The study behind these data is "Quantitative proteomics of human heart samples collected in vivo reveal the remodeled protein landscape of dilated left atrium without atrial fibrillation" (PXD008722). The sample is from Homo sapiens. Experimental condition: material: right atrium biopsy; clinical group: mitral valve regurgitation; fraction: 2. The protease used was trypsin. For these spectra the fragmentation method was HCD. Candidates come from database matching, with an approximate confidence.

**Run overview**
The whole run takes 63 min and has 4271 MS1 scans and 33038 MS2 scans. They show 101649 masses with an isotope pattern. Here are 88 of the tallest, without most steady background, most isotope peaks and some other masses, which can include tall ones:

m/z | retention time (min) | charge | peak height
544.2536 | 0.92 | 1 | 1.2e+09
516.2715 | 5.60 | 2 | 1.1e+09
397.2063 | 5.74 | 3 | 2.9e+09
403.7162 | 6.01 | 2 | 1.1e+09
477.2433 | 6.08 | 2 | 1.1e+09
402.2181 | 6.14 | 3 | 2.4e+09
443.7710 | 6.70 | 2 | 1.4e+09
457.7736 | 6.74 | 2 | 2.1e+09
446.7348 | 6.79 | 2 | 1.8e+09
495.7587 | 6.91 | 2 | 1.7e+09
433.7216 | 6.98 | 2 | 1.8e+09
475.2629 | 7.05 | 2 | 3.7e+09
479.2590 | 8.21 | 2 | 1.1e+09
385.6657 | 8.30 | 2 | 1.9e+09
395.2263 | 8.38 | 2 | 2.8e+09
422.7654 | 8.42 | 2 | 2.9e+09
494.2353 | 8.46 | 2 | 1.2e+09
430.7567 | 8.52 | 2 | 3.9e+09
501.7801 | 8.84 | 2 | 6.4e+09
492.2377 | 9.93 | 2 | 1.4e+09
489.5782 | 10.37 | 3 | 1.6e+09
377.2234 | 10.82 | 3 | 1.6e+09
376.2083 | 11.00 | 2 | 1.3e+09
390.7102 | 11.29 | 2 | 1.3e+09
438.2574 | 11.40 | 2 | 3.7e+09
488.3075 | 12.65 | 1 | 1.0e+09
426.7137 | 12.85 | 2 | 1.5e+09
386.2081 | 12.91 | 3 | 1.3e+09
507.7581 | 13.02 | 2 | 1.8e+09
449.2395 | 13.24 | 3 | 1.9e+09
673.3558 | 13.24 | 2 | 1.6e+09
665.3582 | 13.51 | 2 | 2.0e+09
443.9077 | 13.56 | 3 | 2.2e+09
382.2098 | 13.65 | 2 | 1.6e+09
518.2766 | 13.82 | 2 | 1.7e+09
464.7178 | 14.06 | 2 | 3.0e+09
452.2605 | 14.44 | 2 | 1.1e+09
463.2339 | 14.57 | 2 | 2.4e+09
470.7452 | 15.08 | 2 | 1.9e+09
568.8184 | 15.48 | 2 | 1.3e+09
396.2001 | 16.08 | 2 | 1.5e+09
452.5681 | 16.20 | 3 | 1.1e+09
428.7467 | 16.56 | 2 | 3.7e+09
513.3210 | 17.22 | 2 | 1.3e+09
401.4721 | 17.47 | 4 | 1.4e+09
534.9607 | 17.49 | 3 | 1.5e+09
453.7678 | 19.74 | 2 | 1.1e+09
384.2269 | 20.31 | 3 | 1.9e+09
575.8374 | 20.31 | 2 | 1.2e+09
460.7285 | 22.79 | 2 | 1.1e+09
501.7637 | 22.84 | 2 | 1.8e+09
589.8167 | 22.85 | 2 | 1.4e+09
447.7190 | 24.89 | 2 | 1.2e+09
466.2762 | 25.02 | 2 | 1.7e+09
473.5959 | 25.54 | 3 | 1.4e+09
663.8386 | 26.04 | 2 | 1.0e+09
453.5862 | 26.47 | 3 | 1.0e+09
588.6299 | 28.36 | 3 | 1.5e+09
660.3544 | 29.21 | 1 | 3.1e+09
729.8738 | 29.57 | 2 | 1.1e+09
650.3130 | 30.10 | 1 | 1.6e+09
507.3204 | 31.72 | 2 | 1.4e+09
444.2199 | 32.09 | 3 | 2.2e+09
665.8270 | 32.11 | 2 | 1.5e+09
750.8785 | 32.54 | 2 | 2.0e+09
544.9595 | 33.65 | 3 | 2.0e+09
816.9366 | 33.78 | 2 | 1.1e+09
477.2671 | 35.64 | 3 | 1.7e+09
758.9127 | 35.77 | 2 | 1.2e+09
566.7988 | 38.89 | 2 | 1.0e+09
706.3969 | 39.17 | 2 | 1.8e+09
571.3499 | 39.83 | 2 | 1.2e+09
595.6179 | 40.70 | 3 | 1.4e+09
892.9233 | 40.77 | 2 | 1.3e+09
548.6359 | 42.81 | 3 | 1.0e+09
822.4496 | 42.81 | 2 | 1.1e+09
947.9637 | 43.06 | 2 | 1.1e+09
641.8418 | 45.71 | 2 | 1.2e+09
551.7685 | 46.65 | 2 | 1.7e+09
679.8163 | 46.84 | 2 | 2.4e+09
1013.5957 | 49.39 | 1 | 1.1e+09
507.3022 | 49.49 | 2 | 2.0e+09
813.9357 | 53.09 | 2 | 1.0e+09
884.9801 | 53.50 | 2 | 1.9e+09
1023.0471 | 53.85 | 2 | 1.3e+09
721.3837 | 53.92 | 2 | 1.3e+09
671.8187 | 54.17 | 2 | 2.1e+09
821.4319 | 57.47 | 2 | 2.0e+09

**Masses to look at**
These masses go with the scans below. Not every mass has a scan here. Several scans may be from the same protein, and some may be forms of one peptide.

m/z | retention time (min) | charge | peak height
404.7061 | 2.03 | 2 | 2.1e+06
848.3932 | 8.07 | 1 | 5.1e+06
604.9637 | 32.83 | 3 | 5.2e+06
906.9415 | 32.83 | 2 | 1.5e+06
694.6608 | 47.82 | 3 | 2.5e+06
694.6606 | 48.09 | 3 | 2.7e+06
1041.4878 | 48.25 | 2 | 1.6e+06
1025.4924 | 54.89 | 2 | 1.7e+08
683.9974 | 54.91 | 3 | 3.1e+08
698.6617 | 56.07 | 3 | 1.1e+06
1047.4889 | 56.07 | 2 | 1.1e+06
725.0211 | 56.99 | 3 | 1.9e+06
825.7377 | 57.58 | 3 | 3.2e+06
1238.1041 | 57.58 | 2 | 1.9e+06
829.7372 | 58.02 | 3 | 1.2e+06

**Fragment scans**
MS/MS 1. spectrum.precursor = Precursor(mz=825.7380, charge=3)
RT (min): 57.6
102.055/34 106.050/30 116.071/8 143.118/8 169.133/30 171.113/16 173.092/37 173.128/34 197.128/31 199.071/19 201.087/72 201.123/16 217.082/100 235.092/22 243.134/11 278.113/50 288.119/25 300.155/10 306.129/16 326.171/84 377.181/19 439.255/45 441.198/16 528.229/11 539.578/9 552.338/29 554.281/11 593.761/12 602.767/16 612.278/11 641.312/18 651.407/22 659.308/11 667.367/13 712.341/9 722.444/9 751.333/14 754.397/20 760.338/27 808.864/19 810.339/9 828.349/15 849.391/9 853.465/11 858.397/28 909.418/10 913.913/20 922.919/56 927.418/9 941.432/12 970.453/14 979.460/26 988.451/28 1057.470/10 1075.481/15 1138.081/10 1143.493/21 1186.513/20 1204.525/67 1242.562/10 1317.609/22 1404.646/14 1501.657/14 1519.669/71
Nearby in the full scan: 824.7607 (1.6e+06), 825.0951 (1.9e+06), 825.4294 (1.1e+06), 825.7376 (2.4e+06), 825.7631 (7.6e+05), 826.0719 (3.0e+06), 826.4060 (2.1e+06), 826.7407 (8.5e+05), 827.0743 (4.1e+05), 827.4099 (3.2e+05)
Best hit: SW[+3.9949]VPHTFESELSDPVELLVAES
Chance of being right: 90%
Protein: Alpha-1B-glycoprotein (A1BG, P04217)
Annotation: 106.05 (y1), 235.09 (y2), 306.13 (y3), 278.11 (b2), 377.18 (b3), 712.34 (b6), 988.45 (b8), 1075.48 (b9), 1204.53 (b10), 602.77 (b10(2+)), 1317.61 (b11), 659.31 (b11(2+)), 1404.65 (b12), 1519.67 (b13), 760.34 (b13(2+)), 808.86 (b14(2+)), 858.40 (b15(2+)), 922.92 (b16(2+)), 979.46 (b17(2+)), 217.08 (y2-H2O), 288.12 (y3-H2O), 1057.47 (b9-H2O), 1186.51 (b10-H2O), 593.76 (b10-H2O(2+)), 1501.66 (b13-H2O), 751.33 (b13-H2O(2+)), 849.39 (b15-H2O(2+)), 913.91 (b16-H2O(2+)), 143.12 (int(VA-CO)), 169.13 (int(VP-CO)), 171.11 (int(VA)), 173.09 (int(AE-CO)), 173.13 (int(LS-CO)), 197.13 (int(VP)), 201.09 (int(AE)), 201.12 (int(LS)), 243.13 (int(EL)), 300.16 (int(VAE)), 326.17 (int(PVE)), 439.26 (int(PVEL)), 441.20 (int(DPVE)), 552.34 (int(PVELL)), 612.28 (int(PHTFE)), 651.41 (int(PVELLV)), 102.06 (Imm-E)

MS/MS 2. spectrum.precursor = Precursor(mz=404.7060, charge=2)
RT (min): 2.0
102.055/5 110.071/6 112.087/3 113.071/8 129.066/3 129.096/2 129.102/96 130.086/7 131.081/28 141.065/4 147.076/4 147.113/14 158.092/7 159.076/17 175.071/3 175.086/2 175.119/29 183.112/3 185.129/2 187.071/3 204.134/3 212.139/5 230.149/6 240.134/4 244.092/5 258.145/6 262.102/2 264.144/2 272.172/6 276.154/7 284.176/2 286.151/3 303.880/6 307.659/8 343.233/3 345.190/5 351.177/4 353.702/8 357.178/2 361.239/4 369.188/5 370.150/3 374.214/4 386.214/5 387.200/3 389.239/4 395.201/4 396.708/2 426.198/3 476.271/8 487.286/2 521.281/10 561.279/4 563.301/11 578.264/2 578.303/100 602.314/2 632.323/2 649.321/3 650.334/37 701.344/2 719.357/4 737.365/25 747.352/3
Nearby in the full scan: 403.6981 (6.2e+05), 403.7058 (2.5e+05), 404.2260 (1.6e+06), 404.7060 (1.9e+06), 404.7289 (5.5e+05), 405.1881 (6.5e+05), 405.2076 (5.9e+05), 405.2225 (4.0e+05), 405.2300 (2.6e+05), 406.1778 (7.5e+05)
Best hit: unassigned

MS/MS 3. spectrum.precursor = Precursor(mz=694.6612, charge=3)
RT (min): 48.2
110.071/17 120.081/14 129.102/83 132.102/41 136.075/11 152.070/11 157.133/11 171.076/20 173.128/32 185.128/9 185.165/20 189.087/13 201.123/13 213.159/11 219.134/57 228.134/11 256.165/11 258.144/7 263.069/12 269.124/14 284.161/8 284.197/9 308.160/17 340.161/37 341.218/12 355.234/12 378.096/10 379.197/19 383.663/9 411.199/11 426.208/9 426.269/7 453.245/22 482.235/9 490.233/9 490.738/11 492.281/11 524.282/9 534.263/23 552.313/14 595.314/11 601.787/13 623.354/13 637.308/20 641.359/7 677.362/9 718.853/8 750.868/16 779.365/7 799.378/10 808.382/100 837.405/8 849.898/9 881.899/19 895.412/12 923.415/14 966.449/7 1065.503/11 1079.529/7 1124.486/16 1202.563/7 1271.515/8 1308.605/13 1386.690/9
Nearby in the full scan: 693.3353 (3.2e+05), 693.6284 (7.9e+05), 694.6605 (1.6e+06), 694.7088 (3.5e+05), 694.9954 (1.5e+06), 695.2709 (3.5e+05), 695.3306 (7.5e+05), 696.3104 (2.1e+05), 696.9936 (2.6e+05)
Best hit: none found

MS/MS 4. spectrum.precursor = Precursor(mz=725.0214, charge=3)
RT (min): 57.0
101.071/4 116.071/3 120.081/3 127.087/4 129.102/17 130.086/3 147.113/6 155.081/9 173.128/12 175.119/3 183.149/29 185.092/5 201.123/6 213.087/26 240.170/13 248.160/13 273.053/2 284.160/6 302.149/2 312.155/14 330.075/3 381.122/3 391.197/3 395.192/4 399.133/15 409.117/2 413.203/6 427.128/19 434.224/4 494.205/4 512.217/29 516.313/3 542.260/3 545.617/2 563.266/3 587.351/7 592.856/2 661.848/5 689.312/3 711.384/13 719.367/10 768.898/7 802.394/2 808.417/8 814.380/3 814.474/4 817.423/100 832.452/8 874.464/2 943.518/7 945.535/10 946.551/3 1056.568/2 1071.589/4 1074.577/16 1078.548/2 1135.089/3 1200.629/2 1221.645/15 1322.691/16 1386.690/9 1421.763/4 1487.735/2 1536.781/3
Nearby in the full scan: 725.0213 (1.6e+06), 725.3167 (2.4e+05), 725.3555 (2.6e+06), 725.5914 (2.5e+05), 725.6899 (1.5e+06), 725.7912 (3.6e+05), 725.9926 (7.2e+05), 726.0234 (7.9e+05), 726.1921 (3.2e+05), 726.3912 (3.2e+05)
Best hit: C[+39.9949]EGPIPDVTFELLREGETK
Chance of being right: 75%
Could also be: other (prob. 25%)
Protein: Alpha-1B-glycoprotein (A1BG, P04217), if the peptide is right
Annotation: 147.11 (y1), 248.16 (y2), 434.22 (y4), 563.27 (y5), 719.37 (y6), 832.45 (y7), 945.54 (y8), 1074.58 (y9), 1221.65 (y10), 1322.69 (y11), 661.85 (y11(2+)), 1421.76 (y12), 711.38 (y12(2+)), 1536.78 (y13), 768.90 (y13(2+)), 817.42 (y14(2+)), 273.05 (b2), 330.08 (b3), 427.13 (b4), 129.10 (y1-H2O), 130.09 (y1-NH3), 116.07 (y2-NH3(2+)), 1056.57 (y9-H2O), 808.42 (y14-H2O(2+)), 409.12 (b4-H2O), 399.13 (a4), 127.09 (int(GP-CO)), 155.08 (int(GP)), 173.13 (int(VT-CO)), 185.09 (int(PD-CO)), 201.12 (int(VT)), 213.09 (int(PD)), 312.16 (int(PDV)), 413.20 (int(PDVT)), 689.31 (int(PDVTFE)), 120.08 (Imm-F)

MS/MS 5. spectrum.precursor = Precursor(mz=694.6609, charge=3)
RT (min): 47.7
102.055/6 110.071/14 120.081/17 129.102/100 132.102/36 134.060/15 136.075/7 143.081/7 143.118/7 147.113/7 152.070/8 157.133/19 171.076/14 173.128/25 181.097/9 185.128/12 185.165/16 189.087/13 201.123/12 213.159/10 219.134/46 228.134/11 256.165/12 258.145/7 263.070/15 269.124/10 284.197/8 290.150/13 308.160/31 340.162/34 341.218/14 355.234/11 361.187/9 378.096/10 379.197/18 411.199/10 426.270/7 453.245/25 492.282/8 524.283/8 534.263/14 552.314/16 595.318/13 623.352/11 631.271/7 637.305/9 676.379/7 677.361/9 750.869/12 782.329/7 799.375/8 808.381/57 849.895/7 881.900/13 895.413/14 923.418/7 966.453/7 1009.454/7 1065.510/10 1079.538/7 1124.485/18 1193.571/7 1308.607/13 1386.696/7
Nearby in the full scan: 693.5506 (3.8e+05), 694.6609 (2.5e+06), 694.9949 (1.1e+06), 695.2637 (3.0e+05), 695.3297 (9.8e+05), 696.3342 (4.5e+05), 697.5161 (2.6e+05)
Best hit: unassigned

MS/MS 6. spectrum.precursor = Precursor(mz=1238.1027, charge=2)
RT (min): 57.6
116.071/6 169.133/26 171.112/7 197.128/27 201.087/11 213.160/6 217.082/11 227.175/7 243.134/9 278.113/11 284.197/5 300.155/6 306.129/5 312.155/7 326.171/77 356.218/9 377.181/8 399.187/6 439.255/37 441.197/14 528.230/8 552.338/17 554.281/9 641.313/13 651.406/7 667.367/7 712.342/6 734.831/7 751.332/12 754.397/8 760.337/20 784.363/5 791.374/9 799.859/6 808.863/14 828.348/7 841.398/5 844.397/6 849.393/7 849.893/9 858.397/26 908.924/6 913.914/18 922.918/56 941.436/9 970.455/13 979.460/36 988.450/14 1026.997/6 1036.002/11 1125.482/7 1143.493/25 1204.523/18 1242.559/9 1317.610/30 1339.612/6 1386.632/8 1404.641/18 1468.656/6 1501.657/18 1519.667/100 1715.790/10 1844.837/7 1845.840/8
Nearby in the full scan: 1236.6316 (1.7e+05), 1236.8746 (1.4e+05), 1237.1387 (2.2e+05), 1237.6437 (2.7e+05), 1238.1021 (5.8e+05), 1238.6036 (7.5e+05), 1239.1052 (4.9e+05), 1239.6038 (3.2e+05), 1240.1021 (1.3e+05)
The same neutral mass as scan 1, in a different charge state and at about the same time. Recurring here: that scan's b12, b13, b13(2+), b14(2+), b15(2+), b16(2+), b17(2+) and y3.
Best hit: SW[+3.9949]VPHTFESELSDPVELLVAES
Chance of being right: 90%
Protein: Alpha-1B-glycoprotein (A1BG, P04217)
Annotation: 306.13 (y3), 278.11 (b2), 377.18 (b3), 712.34 (b6), 988.45 (b8), 1204.52 (b10), 1317.61 (b11), 1404.64 (b12), 1519.67 (b13), 760.34 (b13(2+)), 808.86 (b14(2+)), 1715.79 (b15), 858.40 (b15(2+)), 1844.84 (b16), 922.92 (b16(2+)), 979.46 (b17(2+)), 1036.00 (b18(2+)), 217.08 (y2-H2O), 841.40 (b7-H2O), 1386.63 (b12-H2O), 1501.66 (b13-H2O), 751.33 (b13-H2O(2+)), 799.86 (b14-H2O(2+)), 849.39 (b15-H2O(2+)), 913.91 (b16-H2O(2+)), 1027.00 (b18-H2O(2+)), 169.13 (int(VP-CO)), 171.11 (int(VA)), 197.13 (int(VP)), 201.09 (int(AE)), 213.16 (int(LV)), 227.18 (int(LL)), 243.13 (int(EL)), 284.20 (int(LVA)), 300.16 (int(VAE)), 312.16 (int(DPV)), 326.17 (int(PVE)), 356.22 (int(ELL)), 399.19 (int(SDPV)), 439.26 (int(PVEL)), 441.20 (int(DPVE)), 552.34 (int(PVELL)), 651.41 (int(PVELLV)), 849.89 (b15-H2O(2+) M+1), 1845.84 (b16 M+1)

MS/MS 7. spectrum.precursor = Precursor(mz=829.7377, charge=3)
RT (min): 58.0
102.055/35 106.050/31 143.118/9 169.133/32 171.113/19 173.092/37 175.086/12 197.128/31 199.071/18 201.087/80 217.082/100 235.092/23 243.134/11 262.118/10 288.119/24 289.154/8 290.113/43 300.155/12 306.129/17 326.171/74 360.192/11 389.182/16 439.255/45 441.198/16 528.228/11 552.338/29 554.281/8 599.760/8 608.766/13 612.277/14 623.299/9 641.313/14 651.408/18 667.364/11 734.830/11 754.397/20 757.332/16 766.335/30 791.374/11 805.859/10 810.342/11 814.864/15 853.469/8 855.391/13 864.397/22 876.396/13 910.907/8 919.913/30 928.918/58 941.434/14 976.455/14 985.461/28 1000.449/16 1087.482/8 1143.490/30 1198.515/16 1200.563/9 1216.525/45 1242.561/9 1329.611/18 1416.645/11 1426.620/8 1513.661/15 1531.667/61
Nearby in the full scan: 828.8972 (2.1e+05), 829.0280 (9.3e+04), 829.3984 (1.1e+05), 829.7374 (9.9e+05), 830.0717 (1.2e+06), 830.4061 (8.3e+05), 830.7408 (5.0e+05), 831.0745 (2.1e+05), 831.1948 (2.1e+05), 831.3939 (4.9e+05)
Against scan 1, this peptide measures about 12.00 Da heavier. The peaks in common include that scan's y1, y2 and y3. Shifted by that mass: scan 1's b2 to 290.11, b3 to 389.18, b8 to 1000.45, b9 to 1087.48, b10 to 1216.53.
Best hit: SW[+15.9949]VPHTFESELSDPVELLVAES
Chance of being right: 75%
Could also be: other (prob. 25%)
Protein: Alpha-1B-glycoprotein (A1BG, P04217), if the peptide is right
Annotation: 106.05 (y1), 235.09 (y2), 306.13 (y3), 290.11 (b2), 389.18 (b3), 623.30 (b5), 1000.45 (b8), 1087.48 (b9), 1216.53 (b10), 608.77 (b10(2+)), 1329.61 (b11), 1416.65 (b12), 1531.67 (b13), 766.34 (b13(2+)), 814.86 (b14(2+)), 864.40 (b15(2+)), 928.92 (b16(2+)), 985.46 (b17(2+)), 217.08 (y2-H2O), 288.12 (y3-H2O), 1198.52 (b10-H2O), 599.76 (b10-H2O(2+)), 1513.66 (b13-H2O), 757.33 (b13-H2O(2+)), 805.86 (b14-H2O(2+)), 855.39 (b15-H2O(2+)), 919.91 (b16-H2O(2+)), 976.46 (b17-H2O(2+)), 262.12 (a2), 143.12 (int(VA-CO)), 169.13 (int(VP-CO)), 171.11 (int(VA)), 173.09 (int(AE-CO)), 197.13 (int(VP)), 201.09 (int(AE)), 243.13 (int(EL)), 300.16 (int(VAE)), 326.17 (int(PVE)), 439.26 (int(PVEL)), 441.20 (int(DPVE)), 552.34 (int(PVELL)), 612.28 (int(PHTFE)), 651.41 (int(PVELLV)), 102.06 (Imm-E)

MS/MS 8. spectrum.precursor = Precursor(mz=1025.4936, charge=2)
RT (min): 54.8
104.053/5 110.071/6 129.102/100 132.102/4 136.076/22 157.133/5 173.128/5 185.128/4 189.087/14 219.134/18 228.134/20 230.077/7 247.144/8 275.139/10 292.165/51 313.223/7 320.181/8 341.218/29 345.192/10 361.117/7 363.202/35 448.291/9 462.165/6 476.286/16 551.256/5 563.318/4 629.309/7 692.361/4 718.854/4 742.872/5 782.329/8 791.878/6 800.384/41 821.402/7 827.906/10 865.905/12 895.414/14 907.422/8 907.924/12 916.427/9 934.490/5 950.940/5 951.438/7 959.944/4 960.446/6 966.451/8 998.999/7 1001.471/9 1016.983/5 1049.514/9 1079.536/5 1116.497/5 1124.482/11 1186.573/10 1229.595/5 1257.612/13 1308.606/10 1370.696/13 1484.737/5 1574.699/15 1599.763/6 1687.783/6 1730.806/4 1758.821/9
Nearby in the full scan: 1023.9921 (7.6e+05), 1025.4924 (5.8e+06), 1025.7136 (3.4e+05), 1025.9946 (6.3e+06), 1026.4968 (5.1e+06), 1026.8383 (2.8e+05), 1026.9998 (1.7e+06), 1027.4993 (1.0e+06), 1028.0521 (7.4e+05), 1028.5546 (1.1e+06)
Best hit: YKAISEELDHALNDMTSI
Chance of being right: 99%
Protein: Tropomyosin alpha-1 chain (TPM1, P09493) (or a close relative)
Annotation: 132.10 (y1), 219.13 (y2), 320.18 (y3), 1001.47 (y9), 1116.50 (y10), 1574.70 (y14), 1687.78 (y15), 1758.82 (y16), 292.17 (b2), 363.20 (b3), 476.29 (b4), 563.32 (b5), 692.36 (b6), 821.40 (b7), 934.49 (b8), 1049.51 (b9), 1186.57 (b10), 1257.61 (b11), 629.31 (b11(2+)), 1370.70 (b12), 1484.74 (b13), 742.87 (b13(2+)), 1599.76 (b14), 800.38 (b14(2+)), 1730.81 (b15), 865.91 (b15(2+)), 916.43 (b16(2+)), 959.94 (b17(2+)), 275.14 (b2-NH3), 345.19 (b3-H2O), 791.88 (b14-NH3(2+)), 907.42 (b16-H2O(2+)), 907.92 (b16-NH3(2+)), 950.94 (b17-H2O(2+)), 951.44 (b17-NH3(2+)), 448.29 (a4), 1016.98 (precursor-NH3(2+)), 157.13 (int(AI-CO)), 185.13 (int(AI)), 189.09 (int(TS)), 228.13 (int(LN)), 230.08 (int(ND)), 313.22 (int(KAI)), 361.12 (int(NDM)), 462.17 (int(NDMT)), 104.05 (Imm-M), 110.07 (Imm-H), 136.08 (Imm-Y), 960.45 (b17(2+) M+1)

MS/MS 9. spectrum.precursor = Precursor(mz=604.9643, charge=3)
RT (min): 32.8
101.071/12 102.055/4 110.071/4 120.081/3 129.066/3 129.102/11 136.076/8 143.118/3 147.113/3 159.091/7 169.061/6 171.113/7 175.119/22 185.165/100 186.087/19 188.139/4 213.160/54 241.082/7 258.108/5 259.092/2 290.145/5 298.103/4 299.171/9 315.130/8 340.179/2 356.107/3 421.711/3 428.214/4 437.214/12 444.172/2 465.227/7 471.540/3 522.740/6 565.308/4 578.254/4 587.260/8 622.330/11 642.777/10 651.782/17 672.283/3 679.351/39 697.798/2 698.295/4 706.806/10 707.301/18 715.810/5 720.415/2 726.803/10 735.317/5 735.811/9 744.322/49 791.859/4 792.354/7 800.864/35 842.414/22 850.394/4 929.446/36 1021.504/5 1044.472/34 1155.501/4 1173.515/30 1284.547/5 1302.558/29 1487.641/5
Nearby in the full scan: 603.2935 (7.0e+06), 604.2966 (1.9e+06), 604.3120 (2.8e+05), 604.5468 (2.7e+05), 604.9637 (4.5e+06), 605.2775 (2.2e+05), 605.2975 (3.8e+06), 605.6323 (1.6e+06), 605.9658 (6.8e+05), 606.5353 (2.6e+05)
Best hit: IVLGQEQ[+0.9840]DSYGGKFDR
Chance of being right: 99%
Protein: Serum amyloid P-component (APCS, P02743)
Annotation: 175.12 (y1), 290.15 (y2), 437.21 (y3), 565.31 (y4), 622.33 (y5), 679.35 (y6), 340.18 (y6(2+)), 842.41 (y7), 421.71 (y7(2+)), 929.45 (y8), 465.23 (y8(2+)), 1044.47 (y9), 522.74 (y9(2+)), 1173.52 (y10), 587.26 (y10(2+)), 1302.56 (y11), 651.78 (y11(2+)), 715.81 (y12(2+)), 1487.64 (y13), 744.32 (y13(2+)), 800.86 (y14(2+)), 850.39 (y15(2+)), 213.16 (b2), 1155.50 (y10-H2O), 578.25 (y10-H2O(2+)), 1284.55 (y11-H2O), 642.78 (y11-H2O(2+)), 706.81 (y12-H2O(2+)), 707.30 (y12-NH3(2+)), 735.32 (y13-H2O(2+)), 735.81 (y13-NH3(2+)), 791.86 (y14-H2O(2+)), 792.35 (y14-NH3(2+)), 185.17 (a2), 143.12 (int(LG-CO)), 171.11 (int(LG)), 186.09 (int(GQ)), 241.08 (int(EQ[+0.9840]-H2O)), 258.11 (int(QE)), 259.09 (int(EQ[+0.9840])), 299.17 (int(LGQ)), 315.13 (int(GQE)), 428.21 (int(LGQE)), 444.17 (int(GQEQ[+0.9840])), 101.07 (Imm-Q), 102.06 (Imm-E), 120.08 (Imm-F), 136.08 (Imm-Y)

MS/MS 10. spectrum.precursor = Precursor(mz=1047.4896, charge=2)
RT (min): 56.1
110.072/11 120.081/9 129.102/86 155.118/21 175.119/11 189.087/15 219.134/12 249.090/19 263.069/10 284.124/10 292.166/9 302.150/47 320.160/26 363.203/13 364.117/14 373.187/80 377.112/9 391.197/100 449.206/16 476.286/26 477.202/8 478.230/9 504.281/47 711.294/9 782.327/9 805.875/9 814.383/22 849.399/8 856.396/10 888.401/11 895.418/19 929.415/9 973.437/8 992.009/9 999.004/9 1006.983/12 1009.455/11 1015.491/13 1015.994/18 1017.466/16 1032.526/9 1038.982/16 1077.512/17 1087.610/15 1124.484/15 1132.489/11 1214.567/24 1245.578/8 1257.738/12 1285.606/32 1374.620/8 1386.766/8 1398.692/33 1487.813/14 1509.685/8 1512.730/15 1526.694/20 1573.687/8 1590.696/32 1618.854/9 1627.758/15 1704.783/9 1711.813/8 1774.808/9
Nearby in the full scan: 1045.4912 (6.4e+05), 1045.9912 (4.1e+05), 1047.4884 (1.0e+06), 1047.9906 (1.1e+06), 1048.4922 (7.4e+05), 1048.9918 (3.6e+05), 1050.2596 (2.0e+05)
Best hit: [+27.9949]-YKAISEELDHALNDM[+15.9949]TSI
Chance of being right: 90%
Protein: Tropomyosin alpha-1 chain (TPM1, P09493) (or a close relative)
Annotation: 219.13 (y2), 1017.47 (y9), 1132.49 (y10), 1245.58 (y11), 1374.62 (y12), 1590.70 (y14), 320.16 (b2), 391.20 (b3), 504.28 (b4), 849.40 (b7), 1077.51 (b9), 1214.57 (b10), 1285.61 (b11), 1398.69 (b12), 1512.73 (b13), 1627.76 (b14), 814.38 (b14(2+)), 1774.81 (b15), 449.21 (y4-H2O), 1526.69 (y14-CH4SO), 302.15 (b2-H2O), 373.19 (b3-H2O), 805.88 (b14-NH3(2+)), 929.42 (b16-H2O(2+)), 292.17 (a2), 363.20 (a3), 476.29 (a4), 1015.49 (precursor-CH4SO(2+)), 1038.98 (precursor-NH3(2+)), 189.09 (int(TS)), 249.09 (int(M[+15.9949]T)), 263.07 (int(DM[+15.9949])), 364.12 (int(DM[+15.9949]T)), 377.11 (int(NDM[+15.9949])), 110.07 (Imm-H), 1015.99 (precursor-CH4SO(2+) M+1)

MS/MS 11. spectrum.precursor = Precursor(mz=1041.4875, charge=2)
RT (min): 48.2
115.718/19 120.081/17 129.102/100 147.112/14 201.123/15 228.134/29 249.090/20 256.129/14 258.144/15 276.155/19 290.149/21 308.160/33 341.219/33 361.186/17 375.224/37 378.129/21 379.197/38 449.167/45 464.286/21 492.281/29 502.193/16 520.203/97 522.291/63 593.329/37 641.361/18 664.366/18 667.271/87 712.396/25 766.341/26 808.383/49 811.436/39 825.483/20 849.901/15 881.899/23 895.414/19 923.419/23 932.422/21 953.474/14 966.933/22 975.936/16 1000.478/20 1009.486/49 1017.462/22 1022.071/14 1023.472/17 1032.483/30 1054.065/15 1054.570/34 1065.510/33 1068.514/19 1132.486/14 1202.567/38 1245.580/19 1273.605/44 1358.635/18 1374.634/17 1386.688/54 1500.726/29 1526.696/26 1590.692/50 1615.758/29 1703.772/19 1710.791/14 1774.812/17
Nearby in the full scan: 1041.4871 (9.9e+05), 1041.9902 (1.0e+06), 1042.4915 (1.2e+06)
Best hit: none found

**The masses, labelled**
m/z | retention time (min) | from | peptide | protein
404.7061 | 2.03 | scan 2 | not assigned | -
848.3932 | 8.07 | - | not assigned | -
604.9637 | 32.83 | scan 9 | IVLGQEQ[+0.9840]DSYGGKFDR | APCS
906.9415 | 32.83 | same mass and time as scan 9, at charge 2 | IVLGQEQ[+0.9840]DSYGGKFDR | APCS
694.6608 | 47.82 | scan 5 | not assigned | -
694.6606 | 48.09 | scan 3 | not assigned | -
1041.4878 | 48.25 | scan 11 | not assigned | -
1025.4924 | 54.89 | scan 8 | YKAISEELDHALNDMTSI | TPM1 (or a close relative)
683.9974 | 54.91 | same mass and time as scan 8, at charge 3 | YKAISEELDHALNDMTSI | TPM1 (or a close relative)
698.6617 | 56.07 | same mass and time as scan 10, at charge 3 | [+27.9949]-YKAISEELDHALNDM[+15.9949]TSI | TPM1 (or a close relative)
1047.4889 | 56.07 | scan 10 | [+27.9949]-YKAISEELDHALNDM[+15.9949]TSI | TPM1 (or a close relative)
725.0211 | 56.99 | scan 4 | C[+39.9949]EGPIPDVTFELLREGETK (uncertain) | A1BG, if the peptide is right
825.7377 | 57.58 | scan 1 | SW[+3.9949]VPHTFESELSDPVELLVAES | A1BG
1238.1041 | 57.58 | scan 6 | SW[+3.9949]VPHTFESELSDPVELLVAES | A1BG
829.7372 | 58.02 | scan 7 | SW[+15.9949]VPHTFESELSDPVELLVAES (uncertain) | A1BG, if the peptide is right